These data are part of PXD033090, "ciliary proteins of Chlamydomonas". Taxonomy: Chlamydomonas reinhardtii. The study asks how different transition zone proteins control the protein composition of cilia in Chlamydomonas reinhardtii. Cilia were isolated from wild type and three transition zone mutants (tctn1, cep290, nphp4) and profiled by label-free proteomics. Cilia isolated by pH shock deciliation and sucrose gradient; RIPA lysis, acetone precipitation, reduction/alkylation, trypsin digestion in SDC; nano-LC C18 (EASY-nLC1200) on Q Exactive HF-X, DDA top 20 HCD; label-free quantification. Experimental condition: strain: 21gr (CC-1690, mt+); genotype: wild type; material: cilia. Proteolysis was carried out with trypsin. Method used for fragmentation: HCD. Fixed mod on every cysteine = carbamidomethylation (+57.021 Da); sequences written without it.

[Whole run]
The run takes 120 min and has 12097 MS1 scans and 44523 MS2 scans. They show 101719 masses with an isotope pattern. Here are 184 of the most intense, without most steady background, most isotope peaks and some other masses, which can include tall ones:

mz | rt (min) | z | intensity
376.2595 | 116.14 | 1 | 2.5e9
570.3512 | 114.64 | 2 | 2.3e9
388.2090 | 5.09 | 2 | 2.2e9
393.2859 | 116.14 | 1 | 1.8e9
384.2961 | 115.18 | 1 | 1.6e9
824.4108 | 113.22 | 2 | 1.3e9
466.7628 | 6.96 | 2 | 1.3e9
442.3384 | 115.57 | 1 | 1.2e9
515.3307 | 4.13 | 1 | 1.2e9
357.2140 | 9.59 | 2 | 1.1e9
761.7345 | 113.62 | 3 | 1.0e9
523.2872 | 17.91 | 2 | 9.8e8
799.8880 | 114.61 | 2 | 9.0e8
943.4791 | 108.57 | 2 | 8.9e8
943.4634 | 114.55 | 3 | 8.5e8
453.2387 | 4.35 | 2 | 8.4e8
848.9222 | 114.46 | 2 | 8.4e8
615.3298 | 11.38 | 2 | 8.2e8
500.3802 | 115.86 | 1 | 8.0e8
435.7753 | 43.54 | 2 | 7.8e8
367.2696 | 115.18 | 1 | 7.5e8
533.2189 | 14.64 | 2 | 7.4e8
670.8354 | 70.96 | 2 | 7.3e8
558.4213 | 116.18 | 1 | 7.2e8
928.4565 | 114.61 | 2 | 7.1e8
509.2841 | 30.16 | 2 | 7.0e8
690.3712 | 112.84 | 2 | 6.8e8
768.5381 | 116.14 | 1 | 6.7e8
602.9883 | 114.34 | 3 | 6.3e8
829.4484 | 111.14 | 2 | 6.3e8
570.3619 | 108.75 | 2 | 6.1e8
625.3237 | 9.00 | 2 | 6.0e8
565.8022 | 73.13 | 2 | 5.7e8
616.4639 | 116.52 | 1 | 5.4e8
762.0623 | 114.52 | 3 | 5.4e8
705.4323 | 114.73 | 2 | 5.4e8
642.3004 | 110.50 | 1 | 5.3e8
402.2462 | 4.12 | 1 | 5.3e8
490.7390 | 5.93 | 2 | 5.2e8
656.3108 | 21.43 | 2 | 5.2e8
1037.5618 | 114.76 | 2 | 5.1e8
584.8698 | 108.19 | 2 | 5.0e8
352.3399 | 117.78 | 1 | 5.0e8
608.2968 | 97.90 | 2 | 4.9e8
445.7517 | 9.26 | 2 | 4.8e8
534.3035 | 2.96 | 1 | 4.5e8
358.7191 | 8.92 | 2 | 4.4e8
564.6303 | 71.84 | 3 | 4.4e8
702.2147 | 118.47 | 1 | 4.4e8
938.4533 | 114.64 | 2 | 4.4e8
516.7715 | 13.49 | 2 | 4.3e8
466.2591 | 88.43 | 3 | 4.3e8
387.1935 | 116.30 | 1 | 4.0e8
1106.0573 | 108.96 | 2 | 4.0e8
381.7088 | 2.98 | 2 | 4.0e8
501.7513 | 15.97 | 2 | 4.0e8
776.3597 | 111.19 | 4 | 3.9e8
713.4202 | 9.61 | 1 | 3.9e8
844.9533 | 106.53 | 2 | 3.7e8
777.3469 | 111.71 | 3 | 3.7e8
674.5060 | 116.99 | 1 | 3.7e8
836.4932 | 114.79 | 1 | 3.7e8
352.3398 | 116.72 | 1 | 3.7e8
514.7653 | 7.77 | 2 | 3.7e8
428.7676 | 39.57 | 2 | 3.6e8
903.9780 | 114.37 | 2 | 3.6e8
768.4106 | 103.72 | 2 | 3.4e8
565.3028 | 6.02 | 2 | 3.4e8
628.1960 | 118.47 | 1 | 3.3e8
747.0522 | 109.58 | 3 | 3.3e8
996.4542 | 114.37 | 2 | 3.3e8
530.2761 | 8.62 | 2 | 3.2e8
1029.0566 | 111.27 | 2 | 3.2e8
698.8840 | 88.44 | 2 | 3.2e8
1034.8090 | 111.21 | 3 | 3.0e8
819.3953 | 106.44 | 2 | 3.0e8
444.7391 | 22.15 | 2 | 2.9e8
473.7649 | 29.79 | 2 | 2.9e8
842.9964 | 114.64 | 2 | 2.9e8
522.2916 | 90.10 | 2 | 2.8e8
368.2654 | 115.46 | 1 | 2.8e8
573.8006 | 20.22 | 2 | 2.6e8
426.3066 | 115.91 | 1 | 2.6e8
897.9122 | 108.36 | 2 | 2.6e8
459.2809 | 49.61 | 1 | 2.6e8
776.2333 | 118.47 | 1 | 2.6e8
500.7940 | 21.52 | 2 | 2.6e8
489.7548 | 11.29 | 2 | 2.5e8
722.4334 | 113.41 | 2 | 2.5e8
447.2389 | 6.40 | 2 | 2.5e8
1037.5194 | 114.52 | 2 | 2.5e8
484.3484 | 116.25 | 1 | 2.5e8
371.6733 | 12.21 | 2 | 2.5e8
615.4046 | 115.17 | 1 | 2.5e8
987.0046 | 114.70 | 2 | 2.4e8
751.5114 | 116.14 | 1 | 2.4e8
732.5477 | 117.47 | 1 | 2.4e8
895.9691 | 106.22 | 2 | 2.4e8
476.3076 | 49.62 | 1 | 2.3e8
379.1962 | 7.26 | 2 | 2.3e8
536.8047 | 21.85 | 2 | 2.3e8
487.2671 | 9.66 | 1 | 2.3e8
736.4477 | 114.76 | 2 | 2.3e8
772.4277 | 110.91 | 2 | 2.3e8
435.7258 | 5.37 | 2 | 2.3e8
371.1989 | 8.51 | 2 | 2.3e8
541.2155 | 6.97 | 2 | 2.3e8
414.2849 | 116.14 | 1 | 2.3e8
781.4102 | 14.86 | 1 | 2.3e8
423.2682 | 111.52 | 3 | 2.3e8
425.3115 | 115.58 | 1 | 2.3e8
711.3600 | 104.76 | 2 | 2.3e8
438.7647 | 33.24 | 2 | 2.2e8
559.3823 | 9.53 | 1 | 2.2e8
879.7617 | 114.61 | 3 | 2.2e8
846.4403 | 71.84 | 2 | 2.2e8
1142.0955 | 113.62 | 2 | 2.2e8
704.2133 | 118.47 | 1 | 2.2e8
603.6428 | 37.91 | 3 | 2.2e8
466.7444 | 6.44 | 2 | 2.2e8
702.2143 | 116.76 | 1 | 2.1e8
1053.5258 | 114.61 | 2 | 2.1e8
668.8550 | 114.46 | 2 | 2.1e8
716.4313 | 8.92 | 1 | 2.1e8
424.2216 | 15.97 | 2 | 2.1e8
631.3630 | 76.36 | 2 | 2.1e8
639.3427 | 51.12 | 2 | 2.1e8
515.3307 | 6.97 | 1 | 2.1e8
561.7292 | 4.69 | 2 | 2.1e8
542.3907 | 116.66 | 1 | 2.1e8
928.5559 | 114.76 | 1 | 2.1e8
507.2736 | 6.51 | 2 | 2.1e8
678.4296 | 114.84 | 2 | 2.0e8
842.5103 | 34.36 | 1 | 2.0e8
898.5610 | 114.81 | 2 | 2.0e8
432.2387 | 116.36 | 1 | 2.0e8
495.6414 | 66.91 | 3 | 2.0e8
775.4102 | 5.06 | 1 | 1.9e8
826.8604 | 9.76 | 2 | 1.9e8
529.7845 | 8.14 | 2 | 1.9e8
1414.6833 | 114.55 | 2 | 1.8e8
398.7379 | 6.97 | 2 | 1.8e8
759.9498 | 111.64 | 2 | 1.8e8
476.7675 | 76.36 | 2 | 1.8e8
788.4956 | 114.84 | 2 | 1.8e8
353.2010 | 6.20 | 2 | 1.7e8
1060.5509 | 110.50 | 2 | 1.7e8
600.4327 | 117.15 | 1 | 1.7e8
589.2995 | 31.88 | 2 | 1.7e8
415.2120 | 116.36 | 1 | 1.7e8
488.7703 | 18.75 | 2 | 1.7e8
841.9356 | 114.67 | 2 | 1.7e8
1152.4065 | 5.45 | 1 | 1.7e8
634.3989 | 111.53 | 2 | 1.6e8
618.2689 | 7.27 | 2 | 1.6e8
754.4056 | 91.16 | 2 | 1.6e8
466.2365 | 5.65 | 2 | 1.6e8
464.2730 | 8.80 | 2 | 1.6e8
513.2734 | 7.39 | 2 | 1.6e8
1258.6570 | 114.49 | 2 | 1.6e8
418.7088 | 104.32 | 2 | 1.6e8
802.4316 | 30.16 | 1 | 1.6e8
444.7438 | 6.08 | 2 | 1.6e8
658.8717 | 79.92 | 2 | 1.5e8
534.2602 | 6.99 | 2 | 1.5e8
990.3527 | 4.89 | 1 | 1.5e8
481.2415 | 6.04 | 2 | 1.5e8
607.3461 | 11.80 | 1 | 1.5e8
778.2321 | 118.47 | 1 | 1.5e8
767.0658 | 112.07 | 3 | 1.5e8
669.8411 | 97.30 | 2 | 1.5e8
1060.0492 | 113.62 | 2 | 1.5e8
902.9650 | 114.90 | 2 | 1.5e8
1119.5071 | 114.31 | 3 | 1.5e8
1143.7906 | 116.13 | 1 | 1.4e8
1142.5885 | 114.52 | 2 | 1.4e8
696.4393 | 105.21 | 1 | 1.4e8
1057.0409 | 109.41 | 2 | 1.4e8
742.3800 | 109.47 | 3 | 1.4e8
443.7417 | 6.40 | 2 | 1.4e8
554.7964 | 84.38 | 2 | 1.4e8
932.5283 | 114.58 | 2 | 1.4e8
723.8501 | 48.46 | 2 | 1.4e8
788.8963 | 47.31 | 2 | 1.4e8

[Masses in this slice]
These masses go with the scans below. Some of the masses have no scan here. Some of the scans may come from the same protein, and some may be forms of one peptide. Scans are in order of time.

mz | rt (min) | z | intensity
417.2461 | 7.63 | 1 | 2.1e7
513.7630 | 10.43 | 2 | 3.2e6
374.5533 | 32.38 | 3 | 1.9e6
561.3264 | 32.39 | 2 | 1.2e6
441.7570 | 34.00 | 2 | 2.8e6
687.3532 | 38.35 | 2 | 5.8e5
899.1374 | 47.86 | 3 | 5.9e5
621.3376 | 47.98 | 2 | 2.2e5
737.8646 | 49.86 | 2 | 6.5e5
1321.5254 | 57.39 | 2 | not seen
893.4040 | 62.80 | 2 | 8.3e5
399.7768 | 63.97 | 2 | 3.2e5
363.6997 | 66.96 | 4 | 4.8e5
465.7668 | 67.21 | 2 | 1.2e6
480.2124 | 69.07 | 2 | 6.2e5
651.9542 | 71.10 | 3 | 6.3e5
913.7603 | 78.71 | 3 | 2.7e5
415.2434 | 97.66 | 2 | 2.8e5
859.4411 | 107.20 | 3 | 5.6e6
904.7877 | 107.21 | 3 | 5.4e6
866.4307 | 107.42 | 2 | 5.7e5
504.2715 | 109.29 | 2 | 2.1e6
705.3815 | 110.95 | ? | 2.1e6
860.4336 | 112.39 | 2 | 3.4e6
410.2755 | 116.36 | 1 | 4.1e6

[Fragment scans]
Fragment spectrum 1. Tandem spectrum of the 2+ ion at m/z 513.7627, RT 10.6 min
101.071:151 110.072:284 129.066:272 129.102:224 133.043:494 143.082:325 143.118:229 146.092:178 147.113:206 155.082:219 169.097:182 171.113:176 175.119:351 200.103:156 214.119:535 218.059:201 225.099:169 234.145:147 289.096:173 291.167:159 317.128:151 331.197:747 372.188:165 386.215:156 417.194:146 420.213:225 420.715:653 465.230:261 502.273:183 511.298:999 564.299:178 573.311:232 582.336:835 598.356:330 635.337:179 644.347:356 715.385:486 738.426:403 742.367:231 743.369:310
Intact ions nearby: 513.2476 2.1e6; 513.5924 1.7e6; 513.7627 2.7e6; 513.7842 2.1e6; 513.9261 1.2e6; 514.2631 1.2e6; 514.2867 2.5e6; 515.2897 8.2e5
Call: AGCGVAPPAAR
How sure: 99%
Source protein: EF-hand domain-containing protein (CHLRE_16g693204v5, A0A2K3CSE6)
Peak labels: 101.07 = a2 | 129.07 = b2 | 133.04 = Imm-C(cam) | 175.12 = y1 | 289.10 = b3 | 317.13 = internal CGV | 511.30 = y5 | 582.34 = y6 | 738.43 = y8
Likely also present: AAAVAAAAAGAGR (2+), giving 143.08 = b2 | 214.12 = b3 | 502.27 = y6 | 573.31 = y7 | 644.35 = y8 | 715.39 = y9

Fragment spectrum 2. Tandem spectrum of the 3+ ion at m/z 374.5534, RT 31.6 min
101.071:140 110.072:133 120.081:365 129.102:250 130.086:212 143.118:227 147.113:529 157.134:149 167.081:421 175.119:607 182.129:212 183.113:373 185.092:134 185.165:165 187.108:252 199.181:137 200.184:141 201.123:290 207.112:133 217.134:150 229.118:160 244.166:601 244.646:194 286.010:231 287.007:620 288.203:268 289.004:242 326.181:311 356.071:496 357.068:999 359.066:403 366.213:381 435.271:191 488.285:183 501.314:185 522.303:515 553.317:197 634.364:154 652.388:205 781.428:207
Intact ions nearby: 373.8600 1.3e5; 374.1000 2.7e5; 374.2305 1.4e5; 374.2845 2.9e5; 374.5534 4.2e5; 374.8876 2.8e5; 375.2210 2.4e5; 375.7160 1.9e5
Call: AGIVEVQHLR
How sure: 99%
Source protein: EF-hand domain-containing protein (CHLRE_16g693204v5, A0A2K3CSE6)
Peak labels: 101.07 = a2 | 110.07 = Imm-H | 175.12 = y1 | 288.20 = y2 | 488.29 = y8-H2O(2+) | 553.32 = y4 | 652.39 = y5 | 781.43 = y6

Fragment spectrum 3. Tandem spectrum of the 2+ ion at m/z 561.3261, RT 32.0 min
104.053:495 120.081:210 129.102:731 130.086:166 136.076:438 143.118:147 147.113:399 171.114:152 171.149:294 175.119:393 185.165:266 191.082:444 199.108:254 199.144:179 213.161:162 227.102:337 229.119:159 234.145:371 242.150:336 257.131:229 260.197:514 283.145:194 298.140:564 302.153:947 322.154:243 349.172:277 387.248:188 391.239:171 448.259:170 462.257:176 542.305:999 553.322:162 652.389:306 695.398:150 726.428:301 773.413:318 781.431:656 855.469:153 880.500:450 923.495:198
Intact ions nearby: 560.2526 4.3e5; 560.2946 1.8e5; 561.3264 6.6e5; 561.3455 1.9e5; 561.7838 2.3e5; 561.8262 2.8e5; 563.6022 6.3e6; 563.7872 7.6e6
Same neutral mass as scan 2, at another charge and at about the same time. The peaks in common include scan 2's y1, y4, y5 and y6.
Call: AGIVEVQHLR
How sure: 99%
Source protein: EF-hand domain-containing protein (CHLRE_16g693204v5, A0A2K3CSE6)
Peak labels: 175.12 = y1 | 242.15 = b3 | 553.32 = y4 | 652.39 = y5 | 781.43 = y6 | 880.50 = y7

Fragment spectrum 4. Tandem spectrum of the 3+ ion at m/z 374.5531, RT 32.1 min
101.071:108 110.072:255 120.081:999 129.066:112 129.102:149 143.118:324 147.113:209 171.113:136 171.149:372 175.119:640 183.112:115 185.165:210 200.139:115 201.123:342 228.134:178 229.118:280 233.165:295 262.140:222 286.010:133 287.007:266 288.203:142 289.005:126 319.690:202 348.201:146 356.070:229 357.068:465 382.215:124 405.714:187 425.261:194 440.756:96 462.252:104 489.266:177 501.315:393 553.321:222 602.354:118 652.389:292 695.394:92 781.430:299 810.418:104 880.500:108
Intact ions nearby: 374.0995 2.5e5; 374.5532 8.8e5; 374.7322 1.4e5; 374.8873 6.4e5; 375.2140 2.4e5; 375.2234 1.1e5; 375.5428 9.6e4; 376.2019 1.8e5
Same neutral mass as scan 3, in a different charge state and at about the same time. Shared peaks include that scan's y1, y4, y5, y6 and y7.
Call: AGIVEVQHLR
How sure: 99%
Source protein: EF-hand domain-containing protein (CHLRE_16g693204v5, A0A2K3CSE6)
Peak labels: 101.07 = a2 | 110.07 = Imm-H | 129.07 = b2 | 175.12 = y1 | 288.20 = y2 | 382.22 = y6-H2O(2+) | 425.26 = y3 | 440.76 = y7(2+) | 553.32 = y4 | 652.39 = y5 | 781.43 = y6 | 880.50 = y7

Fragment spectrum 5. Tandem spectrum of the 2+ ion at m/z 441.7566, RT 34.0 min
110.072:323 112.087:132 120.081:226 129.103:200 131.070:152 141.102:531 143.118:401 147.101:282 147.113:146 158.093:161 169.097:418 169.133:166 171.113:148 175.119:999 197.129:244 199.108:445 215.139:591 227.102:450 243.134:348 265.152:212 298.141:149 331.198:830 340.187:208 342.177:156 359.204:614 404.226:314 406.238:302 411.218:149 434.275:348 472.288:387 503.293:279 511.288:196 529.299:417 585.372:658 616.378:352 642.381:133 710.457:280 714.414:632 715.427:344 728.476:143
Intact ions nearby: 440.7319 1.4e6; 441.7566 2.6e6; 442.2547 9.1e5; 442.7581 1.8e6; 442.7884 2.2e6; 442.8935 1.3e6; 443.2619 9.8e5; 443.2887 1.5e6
Call: APELLPSR
How sure: 99%
Source protein: EF-hand domain-containing protein (CHLRE_16g693204v5, A0A2K3CSE6)
Peak labels: 112.09 = Imm-R-NH3 | 141.10 = a2 | 158.09 = y1-NH3 | 169.10 = b2 | 175.12 = y1 | 298.14 = b3 | 340.19 = internal PEL | 342.18 = y3-NH3 | 359.20 = y3 | 406.24 = y7(2+) | 472.29 = y4 | 585.37 = y5 | 714.41 = y6

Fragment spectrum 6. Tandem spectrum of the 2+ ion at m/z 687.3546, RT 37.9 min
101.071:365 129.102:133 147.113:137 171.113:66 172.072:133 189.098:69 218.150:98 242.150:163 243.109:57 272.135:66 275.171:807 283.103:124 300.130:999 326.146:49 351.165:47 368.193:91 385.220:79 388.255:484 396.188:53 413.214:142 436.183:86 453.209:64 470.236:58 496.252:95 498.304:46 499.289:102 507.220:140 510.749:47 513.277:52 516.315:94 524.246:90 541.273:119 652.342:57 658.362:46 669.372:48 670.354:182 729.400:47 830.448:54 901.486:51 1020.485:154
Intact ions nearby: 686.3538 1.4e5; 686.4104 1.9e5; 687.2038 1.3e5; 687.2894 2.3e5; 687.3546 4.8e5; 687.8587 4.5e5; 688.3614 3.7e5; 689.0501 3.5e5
Call: GVMGGAATAGAGVAAGR
How sure: 90%
Source protein: EF-hand domain-containing protein (CHLRE_16g693204v5, A0A2K3CSE6)
Peak labels: 129.10 = a2 | 513.28 = y6-NH3 | 658.36 = y8 | 729.40 = y9 | 830.45 = y10 | 901.49 = y11

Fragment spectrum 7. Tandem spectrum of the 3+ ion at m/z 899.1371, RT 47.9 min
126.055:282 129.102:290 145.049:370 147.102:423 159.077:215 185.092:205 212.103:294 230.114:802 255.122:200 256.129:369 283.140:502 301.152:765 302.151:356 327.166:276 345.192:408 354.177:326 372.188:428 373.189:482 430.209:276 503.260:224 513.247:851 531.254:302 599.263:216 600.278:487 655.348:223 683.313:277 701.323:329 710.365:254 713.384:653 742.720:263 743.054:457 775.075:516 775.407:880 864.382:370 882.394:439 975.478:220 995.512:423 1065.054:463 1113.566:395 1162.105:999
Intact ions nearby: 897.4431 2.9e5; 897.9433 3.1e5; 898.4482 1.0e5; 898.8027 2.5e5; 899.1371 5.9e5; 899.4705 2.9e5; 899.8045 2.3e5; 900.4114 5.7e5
Call: SAAAAPPPPSNVAQSPQKPGQPPSTPSK at M+1
How sure: 90%
Source protein: Kinesin associated protein (KAP, Q5G8B9)
Peak labels: 129.10 = y1-H2O | 159.08 = b2 | 212.10 = b3-H2O | 230.11 = b3 | 283.14 = b4-H2O | 301.15 = b4 | 354.18 = b5-H2O | 372.19 = b5 | 713.38 = y7 | 995.51 = y10 | 1065.05 = y21(2+) | 1162.11 = y23(2+)

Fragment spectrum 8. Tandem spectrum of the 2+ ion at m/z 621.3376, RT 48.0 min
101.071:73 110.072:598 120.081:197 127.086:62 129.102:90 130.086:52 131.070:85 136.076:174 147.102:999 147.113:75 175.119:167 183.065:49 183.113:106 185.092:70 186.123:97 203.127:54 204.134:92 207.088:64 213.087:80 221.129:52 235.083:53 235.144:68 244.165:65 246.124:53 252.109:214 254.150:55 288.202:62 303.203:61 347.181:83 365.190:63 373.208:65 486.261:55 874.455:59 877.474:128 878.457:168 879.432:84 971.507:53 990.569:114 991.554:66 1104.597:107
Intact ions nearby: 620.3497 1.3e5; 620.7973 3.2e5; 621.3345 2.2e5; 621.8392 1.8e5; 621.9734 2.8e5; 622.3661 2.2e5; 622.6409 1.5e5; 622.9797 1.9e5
Call: HNIYVTPELR
How sure: 99%
Source protein: Importin subunit alpha (CHLRE_04g224650v5, A0A2K3DUH7)
Peak labels: 110.07 = Imm-H | 136.08 = Imm-Y | 175.12 = y1 | 235.08 = b2-NH3 | 252.11 = b2 | 288.20 = y2 | 347.18 = b3-H2O | 365.19 = b3 | 877.47 = y7 | 990.57 = y8 | 1104.60 = y9

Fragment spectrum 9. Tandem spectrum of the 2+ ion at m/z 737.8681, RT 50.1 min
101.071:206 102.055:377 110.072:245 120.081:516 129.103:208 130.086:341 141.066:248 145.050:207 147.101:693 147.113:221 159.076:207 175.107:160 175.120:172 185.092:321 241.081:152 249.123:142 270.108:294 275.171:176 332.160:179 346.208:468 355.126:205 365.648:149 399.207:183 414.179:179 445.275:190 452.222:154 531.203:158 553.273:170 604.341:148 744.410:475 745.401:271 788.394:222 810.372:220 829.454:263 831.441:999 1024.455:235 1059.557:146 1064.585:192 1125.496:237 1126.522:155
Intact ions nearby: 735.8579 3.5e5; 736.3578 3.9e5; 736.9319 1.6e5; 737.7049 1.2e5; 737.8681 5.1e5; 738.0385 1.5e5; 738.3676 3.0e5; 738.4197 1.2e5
Call: ASEENISPAMVAQK
How sure: 99%
Source protein: Kinesin associated protein (KAP, Q5G8B9)
Peak labels: 101.07 = Imm-Q | 102.06 = Imm-E | 129.10 = y1-H2O | 130.09 = y1-NH3 | 141.07 = b2-H2O | 147.11 = y1 | 159.08 = b2 | 270.11 = b3-H2O | 275.17 = y2 | 346.21 = y3 | 399.21 = internal PAMV | 445.28 = y4 | 531.20 = b5 | 744.41 = y7 | 810.37 = b8-H2O | 831.44 = y8

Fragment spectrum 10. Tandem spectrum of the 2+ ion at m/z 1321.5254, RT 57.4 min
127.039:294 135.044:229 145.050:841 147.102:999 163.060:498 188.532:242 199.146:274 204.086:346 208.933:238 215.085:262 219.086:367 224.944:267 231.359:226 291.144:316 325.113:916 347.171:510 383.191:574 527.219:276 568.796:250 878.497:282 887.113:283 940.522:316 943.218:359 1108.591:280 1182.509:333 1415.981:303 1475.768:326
Call: unidentified

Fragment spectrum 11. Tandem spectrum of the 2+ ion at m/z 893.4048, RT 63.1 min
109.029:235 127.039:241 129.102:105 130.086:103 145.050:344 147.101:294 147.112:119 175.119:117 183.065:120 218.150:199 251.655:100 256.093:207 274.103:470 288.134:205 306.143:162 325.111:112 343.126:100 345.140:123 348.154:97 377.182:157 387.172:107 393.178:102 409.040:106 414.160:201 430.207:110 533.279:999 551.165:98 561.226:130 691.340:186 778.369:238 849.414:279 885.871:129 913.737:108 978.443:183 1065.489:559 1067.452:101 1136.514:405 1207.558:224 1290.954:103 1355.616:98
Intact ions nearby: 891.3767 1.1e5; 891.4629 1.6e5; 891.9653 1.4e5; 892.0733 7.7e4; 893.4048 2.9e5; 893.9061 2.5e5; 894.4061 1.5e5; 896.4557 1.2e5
Call: ASDASFAASEASSAPSMAK
How sure: 99%
Source protein: EF-hand domain-containing protein (CHLRE_16g693204v5, A0A2K3CSE6)
Peak labels: 129.10 = y1-H2O | 130.09 = y1-NH3 | 147.11 = y1 | 218.15 = y2 | 256.09 = b3-H2O | 274.10 = b3 | 288.13 = internal ASF-H2O | 306.14 = internal ASF | 345.14 = b4 | 377.18 = internal ASFA | 414.16 = b5-H2O | 533.28 = y5 | 561.23 = b6-H2O | 691.34 = y7 | 778.37 = y8 | 849.41 = y9 | 978.44 = y10 | 1065.49 = y11 | 1136.51 = y12 | 1207.56 = y13

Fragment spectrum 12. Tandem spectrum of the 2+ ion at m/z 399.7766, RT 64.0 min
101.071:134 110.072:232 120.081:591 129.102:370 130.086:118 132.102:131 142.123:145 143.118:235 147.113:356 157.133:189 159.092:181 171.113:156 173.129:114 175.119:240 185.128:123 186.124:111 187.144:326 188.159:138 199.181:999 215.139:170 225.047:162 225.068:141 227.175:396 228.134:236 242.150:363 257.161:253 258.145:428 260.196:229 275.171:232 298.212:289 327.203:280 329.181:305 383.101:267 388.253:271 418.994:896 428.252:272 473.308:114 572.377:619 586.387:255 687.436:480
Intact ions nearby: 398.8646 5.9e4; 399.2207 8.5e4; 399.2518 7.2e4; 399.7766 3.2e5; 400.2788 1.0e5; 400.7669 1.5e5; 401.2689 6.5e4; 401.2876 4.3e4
Call: LLALIQK
How sure: 98%
Source protein: Kinesin associated protein (KAP, Q5G8B9)
Peak labels: 101.07 = Imm-Q | 129.10 = y1-H2O | 130.09 = y1-NH3 | 147.11 = y1 | 199.18 = a2 | 227.18 = b2 | 257.16 = y2-H2O | 258.15 = y2-NH3 | 275.17 = y2 | 298.21 = b3 | 388.25 = y3 | 572.38 = y5

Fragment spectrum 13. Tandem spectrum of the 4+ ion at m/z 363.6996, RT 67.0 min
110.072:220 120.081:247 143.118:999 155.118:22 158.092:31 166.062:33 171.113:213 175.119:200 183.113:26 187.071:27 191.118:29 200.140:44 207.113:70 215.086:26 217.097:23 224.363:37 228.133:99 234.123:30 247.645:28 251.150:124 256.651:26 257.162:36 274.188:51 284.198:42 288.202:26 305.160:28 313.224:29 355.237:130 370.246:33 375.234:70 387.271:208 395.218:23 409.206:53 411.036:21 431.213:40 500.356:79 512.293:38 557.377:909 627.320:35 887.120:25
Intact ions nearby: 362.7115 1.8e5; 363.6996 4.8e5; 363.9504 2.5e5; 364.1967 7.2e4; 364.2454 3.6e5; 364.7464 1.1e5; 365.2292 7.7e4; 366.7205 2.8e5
Call: LLHNLSFDHSLR
How sure: 98%
Source protein: Kinesin associated protein (KAP, Q5G8B9)
Peak labels: 110.07 = Imm-H | 120.08 = Imm-F | 158.09 = y1-NH3 | 175.12 = y1 | 247.65 = y4-H2O(2+) | 256.65 = y4(2+) | 288.20 = y2 | 305.16 = y5-H2O(2+) | 375.23 = y3 | 409.21 = y10(3+) | 431.21 = y7(2+) | 512.29 = y4 | 627.32 = y5

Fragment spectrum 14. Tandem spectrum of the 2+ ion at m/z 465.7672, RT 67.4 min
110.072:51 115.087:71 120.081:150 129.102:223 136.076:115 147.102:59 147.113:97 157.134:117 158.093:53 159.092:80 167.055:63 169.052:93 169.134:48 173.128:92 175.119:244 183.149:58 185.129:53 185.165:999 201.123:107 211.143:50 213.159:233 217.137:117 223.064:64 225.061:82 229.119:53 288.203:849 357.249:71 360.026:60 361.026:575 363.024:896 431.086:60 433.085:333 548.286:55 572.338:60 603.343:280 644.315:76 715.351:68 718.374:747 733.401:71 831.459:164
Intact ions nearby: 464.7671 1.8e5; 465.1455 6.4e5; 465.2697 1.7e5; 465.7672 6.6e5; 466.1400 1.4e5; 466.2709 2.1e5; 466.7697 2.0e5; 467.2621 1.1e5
Call: VLDSLDLR
How sure: 98%
Source protein: EF-hand domain-containing protein (CHLRE_16g693204v5, A0A2K3CSE6)
Peak labels: 158.09 = y1-NH3 | 173.13 = internal SL-CO | 175.12 = y1 | 185.17 = a2 | 201.12 = internal SL | 213.16 = b2 | 229.12 = internal LD | 288.20 = y2 | 603.34 = y5 | 718.37 = y6 | 831.46 = y7

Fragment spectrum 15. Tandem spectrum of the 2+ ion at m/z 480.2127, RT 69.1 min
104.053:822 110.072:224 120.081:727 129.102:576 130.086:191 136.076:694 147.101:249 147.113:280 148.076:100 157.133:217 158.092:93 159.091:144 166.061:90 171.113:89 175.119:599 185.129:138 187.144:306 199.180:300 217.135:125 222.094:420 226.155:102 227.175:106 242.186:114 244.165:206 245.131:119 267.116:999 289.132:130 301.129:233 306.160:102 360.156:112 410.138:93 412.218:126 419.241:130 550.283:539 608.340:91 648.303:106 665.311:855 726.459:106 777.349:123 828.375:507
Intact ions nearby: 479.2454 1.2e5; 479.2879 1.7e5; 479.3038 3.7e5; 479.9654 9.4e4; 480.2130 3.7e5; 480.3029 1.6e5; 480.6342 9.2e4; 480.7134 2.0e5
Call: MYDMLMR
How sure: 99%
Source protein: Kinesin associated protein (KAP, Q5G8B9)
Peak labels: 104.05 = Imm-M | 136.08 = Imm-Y | 158.09 = y1-NH3 | 175.12 = y1 | 217.14 = internal ML-CO | 245.13 = internal ML | 267.12 = a2 | 289.13 = y2-NH3 | 306.16 = y2 | 360.16 = internal DML | 410.14 = b3 | 419.24 = y3 | 550.28 = y4 | 665.31 = y5 | 828.38 = y6

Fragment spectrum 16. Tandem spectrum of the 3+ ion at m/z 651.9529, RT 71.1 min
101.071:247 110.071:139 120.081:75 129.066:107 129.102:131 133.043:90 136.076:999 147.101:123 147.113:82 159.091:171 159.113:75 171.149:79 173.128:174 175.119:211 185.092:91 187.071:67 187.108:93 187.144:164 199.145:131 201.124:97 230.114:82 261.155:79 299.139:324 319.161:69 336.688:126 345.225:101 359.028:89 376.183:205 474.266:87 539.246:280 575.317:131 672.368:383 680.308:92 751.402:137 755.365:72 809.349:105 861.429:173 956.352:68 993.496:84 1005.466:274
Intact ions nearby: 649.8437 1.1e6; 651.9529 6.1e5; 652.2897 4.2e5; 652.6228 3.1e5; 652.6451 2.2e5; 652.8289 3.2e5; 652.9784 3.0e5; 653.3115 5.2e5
Call: YYDTDHSGDLDPTELGR
How sure: 90%
Source protein: EF-hand domain-containing protein (CHLRE_16g693204v5, A0A2K3CSE6)
Peak labels: 110.07 = Imm-H | 136.08 = Imm-Y | 175.12 = y1 | 299.14 = a2 | 336.69 = y6(2+) | 345.23 = y3 | 474.27 = y4 | 575.32 = y5 | 672.37 = y6

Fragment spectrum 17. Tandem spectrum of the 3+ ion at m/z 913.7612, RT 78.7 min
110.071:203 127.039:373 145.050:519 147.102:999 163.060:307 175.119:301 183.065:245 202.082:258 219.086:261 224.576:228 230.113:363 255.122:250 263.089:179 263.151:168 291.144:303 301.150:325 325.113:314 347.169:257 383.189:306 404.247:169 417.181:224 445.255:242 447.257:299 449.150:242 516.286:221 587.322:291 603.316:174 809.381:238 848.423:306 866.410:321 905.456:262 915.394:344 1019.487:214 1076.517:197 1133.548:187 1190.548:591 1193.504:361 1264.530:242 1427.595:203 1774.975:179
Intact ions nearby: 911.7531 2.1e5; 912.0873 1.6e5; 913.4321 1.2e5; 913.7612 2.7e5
Call: TQALGAEASTSSMGGAGAGGGGGGGGFAAAQAR at M+1
How sure: 90%
Source protein: EF-hand domain-containing protein (CHLRE_16g693204v5, A0A2K3CSE6)
Peak labels: 175.12 = y1 | 230.11 = b2 | 301.15 = b3 | 347.17 = internal GFAA | 445.26 = y4 | 516.29 = y5 | 587.32 = y6 | 848.42 = y9 | 905.46 = y10 | 1019.49 = y12 | 1076.52 = y13 | 1133.55 = y14 | 1190.55 = y15

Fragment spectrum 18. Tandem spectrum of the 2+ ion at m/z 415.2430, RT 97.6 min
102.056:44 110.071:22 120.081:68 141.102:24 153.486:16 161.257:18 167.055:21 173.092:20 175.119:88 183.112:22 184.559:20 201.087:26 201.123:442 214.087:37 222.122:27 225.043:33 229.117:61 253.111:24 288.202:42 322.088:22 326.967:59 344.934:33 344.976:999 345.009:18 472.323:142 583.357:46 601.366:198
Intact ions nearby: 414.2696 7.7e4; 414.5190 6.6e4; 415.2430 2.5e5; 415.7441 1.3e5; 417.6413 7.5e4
Call: DLEALLR
How sure: 75%
Source protein: Importin subunit alpha (CHLRE_04g224650v5, A0A2K3DUH7), if the peptide is right
Peak labels: 102.06 = Imm-E | 175.12 = y1 | 201.12 = a2 | 229.12 = b2 | 288.20 = y2 | 472.32 = y4 | 583.36 = y5-H2O | 601.37 = y5

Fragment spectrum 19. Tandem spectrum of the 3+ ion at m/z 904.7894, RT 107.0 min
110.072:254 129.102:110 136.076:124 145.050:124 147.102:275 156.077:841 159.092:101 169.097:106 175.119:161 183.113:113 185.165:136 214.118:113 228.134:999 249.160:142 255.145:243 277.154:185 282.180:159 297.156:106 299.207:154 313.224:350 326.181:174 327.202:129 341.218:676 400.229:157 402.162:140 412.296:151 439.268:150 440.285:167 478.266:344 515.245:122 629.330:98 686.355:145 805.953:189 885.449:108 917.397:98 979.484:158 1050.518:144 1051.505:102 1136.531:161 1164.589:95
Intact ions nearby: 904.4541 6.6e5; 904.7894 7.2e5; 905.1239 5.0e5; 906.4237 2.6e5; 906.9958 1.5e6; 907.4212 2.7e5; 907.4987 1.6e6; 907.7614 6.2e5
Call: unknown

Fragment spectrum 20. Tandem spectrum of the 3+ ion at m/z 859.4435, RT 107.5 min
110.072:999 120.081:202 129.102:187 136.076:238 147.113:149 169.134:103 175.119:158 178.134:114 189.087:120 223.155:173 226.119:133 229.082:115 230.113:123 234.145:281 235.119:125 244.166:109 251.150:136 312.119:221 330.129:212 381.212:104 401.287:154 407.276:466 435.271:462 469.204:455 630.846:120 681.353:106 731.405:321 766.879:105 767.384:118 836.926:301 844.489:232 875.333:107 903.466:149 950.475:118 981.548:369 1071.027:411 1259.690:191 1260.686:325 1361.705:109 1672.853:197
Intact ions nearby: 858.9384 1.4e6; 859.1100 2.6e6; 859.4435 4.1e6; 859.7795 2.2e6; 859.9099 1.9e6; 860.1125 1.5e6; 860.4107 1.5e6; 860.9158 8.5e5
Call: none found
A peptide near this m/z would explain some peaks: ADYECVHLSAGDLLR (2+), giving 175.12 = y1 | 401.29 = y3 | 731.41 = y7 | 844.49 = y8 | 875.33 = b7 | 981.55 = y9

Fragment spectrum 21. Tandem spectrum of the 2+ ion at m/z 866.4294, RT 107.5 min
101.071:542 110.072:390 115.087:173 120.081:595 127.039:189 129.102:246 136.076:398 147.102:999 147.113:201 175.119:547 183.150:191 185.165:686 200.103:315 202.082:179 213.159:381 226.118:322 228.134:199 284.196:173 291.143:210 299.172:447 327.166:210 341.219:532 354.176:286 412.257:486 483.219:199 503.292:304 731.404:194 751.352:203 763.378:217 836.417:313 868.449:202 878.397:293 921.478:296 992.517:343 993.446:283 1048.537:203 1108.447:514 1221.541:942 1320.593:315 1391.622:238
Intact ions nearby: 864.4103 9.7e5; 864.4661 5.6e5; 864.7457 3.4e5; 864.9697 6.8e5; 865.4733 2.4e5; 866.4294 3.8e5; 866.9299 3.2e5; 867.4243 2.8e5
Call: IVQAVLDDDMESLQR
How sure: 90%
Source protein: Ion transport domain-containing protein (CHLRE_10g420500v5, A0A2K3D953)
Peak labels: 101.07 = Imm-Q | 175.12 = y1 | 185.17 = a2 | 200.10 = internal QA | 213.16 = b2 | 228.13 = internal VQ | 284.20 = internal AVL | 299.17 = internal VQA | 341.22 = b3 | 412.26 = b4 | 503.29 = y4 | 751.35 = y13-H2O(2+) | 763.38 = y6 | 878.40 = y7 | 993.45 = y8 | 1108.45 = y9 | 1221.54 = y10 | 1320.59 = y11 | 1391.62 = y12

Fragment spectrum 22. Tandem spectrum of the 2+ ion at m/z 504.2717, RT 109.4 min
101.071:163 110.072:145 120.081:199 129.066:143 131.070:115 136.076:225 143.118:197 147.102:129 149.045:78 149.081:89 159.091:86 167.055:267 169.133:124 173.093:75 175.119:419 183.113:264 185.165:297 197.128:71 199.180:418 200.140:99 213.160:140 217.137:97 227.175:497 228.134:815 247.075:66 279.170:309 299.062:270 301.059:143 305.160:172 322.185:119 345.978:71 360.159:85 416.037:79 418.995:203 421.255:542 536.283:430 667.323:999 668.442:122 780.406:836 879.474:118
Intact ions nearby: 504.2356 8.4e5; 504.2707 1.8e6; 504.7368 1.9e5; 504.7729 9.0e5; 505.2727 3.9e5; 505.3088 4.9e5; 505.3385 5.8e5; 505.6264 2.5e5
Call: GAVLMDVFR
How sure: 99%
Source protein: EF-hand domain-containing protein (CHLRE_16g693204v5, A0A2K3CSE6)
Peak labels: 101.07 = a2 | 120.08 = Imm-F | 129.07 = b2 | 175.12 = y1 | 185.17 = internal VL-CO | 200.14 = a3 | 213.16 = internal VL | 228.13 = b3 | 247.08 = internal MD | 305.16 = y2-NH3 | 322.19 = y2 | 360.16 = internal LMD | 421.26 = y3 | 536.28 = y4 | 667.32 = y5 | 780.41 = y6 | 879.47 = y7

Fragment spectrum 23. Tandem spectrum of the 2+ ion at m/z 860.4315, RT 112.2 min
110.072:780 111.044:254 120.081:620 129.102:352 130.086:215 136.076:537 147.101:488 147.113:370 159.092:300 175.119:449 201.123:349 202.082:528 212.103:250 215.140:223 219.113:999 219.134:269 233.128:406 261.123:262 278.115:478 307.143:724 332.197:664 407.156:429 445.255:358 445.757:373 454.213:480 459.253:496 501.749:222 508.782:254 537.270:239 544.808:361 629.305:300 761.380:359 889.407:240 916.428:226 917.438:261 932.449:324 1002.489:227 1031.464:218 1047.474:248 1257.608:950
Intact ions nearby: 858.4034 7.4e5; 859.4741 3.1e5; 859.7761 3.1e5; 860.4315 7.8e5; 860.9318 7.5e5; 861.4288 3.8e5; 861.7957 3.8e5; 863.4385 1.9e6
Call: FAIMPLDGNPVSSESR
How sure: 85%
Source protein: Ion transport domain-containing protein (CHLRE_10g420500v5, A0A2K3D953)
Peak labels: 120.08 = Imm-F | 175.12 = y1 | 219.11 = b2 | 332.20 = b3 | 629.31 = y12(2+) | 761.38 = y7 | 932.45 = y9 | 1047.47 = y10 | 1257.61 = y12

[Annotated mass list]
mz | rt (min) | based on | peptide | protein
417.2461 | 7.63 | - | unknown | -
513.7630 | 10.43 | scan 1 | AGCGVAPPAAR | EF-hand domain-containing protein (A0A2K3CSE6)
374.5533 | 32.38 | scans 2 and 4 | AGIVEVQHLR | EF-hand domain-containing protein (A0A2K3CSE6)
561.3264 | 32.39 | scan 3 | AGIVEVQHLR | EF-hand domain-containing protein (A0A2K3CSE6)
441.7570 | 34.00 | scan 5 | APELLPSR | EF-hand domain-containing protein (A0A2K3CSE6)
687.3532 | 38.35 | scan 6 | GVMGGAATAGAGVAAGR | EF-hand domain-containing protein (A0A2K3CSE6)
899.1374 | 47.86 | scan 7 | SAAAAPPPPSNVAQSPQKPGQPPSTPSK at M+1 | KAP
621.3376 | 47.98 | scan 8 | HNIYVTPELR | Importin subunit alpha (A0A2K3DUH7)
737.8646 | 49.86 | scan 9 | ASEENISPAMVAQK | KAP
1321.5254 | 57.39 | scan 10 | unknown | -
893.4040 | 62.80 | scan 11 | ASDASFAASEASSAPSMAK | EF-hand domain-containing protein (A0A2K3CSE6)
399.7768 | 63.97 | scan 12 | LLALIQK | KAP
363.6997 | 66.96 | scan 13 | LLHNLSFDHSLR | KAP
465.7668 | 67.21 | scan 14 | VLDSLDLR | EF-hand domain-containing protein (A0A2K3CSE6)
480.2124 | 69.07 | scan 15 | MYDMLMR | KAP
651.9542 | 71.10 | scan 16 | YYDTDHSGDLDPTELGR | EF-hand domain-containing protein (A0A2K3CSE6)
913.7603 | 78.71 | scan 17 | TQALGAEASTSSMGGAGAGGGGGGGGFAAAQAR at M+1 | EF-hand domain-containing protein (A0A2K3CSE6)
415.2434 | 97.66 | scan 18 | DLEALLR (uncertain) | Importin subunit alpha (A0A2K3DUH7), if the peptide is right
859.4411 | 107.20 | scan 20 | unknown | -
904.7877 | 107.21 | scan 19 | unknown | -
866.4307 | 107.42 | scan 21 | IVQAVLDDDMESLQR | Ion transport domain-containing protein (A0A2K3D953)
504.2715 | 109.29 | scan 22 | GAVLMDVFR | EF-hand domain-containing protein (A0A2K3CSE6)
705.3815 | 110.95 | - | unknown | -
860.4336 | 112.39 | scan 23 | FAIMPLDGNPVSSESR | Ion transport domain-containing protein (A0A2K3D953)
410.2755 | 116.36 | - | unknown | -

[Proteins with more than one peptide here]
- Scans 1, 2, 3, 4, 5, 6, 11, 14, 16, 17 and 22: 9 peptides of EF-hand domain-containing protein (CHLRE_16g693204v5, A0A2K3CSE6). These scans cover residues 320-330, 344-351, 377-402, 480-498, 585-617, 810-817, 819-828 and 914-930 of its 1104 residues.
- Scans 7, 9, 12, 13 and 15: 5 peptides of Kinesin associated protein (KAP, Q5G8B9). These scans cover residues 118-145, 311-324, 342-348, 441-452 and 503-509 of its 847 residues.
- Scans 21 and 23: 2 peptides of Ion transport domain-containing protein (CHLRE_10g420500v5, A0A2K3D953). These scans cover residues 289-303 and 783-798 of its 1343 residues.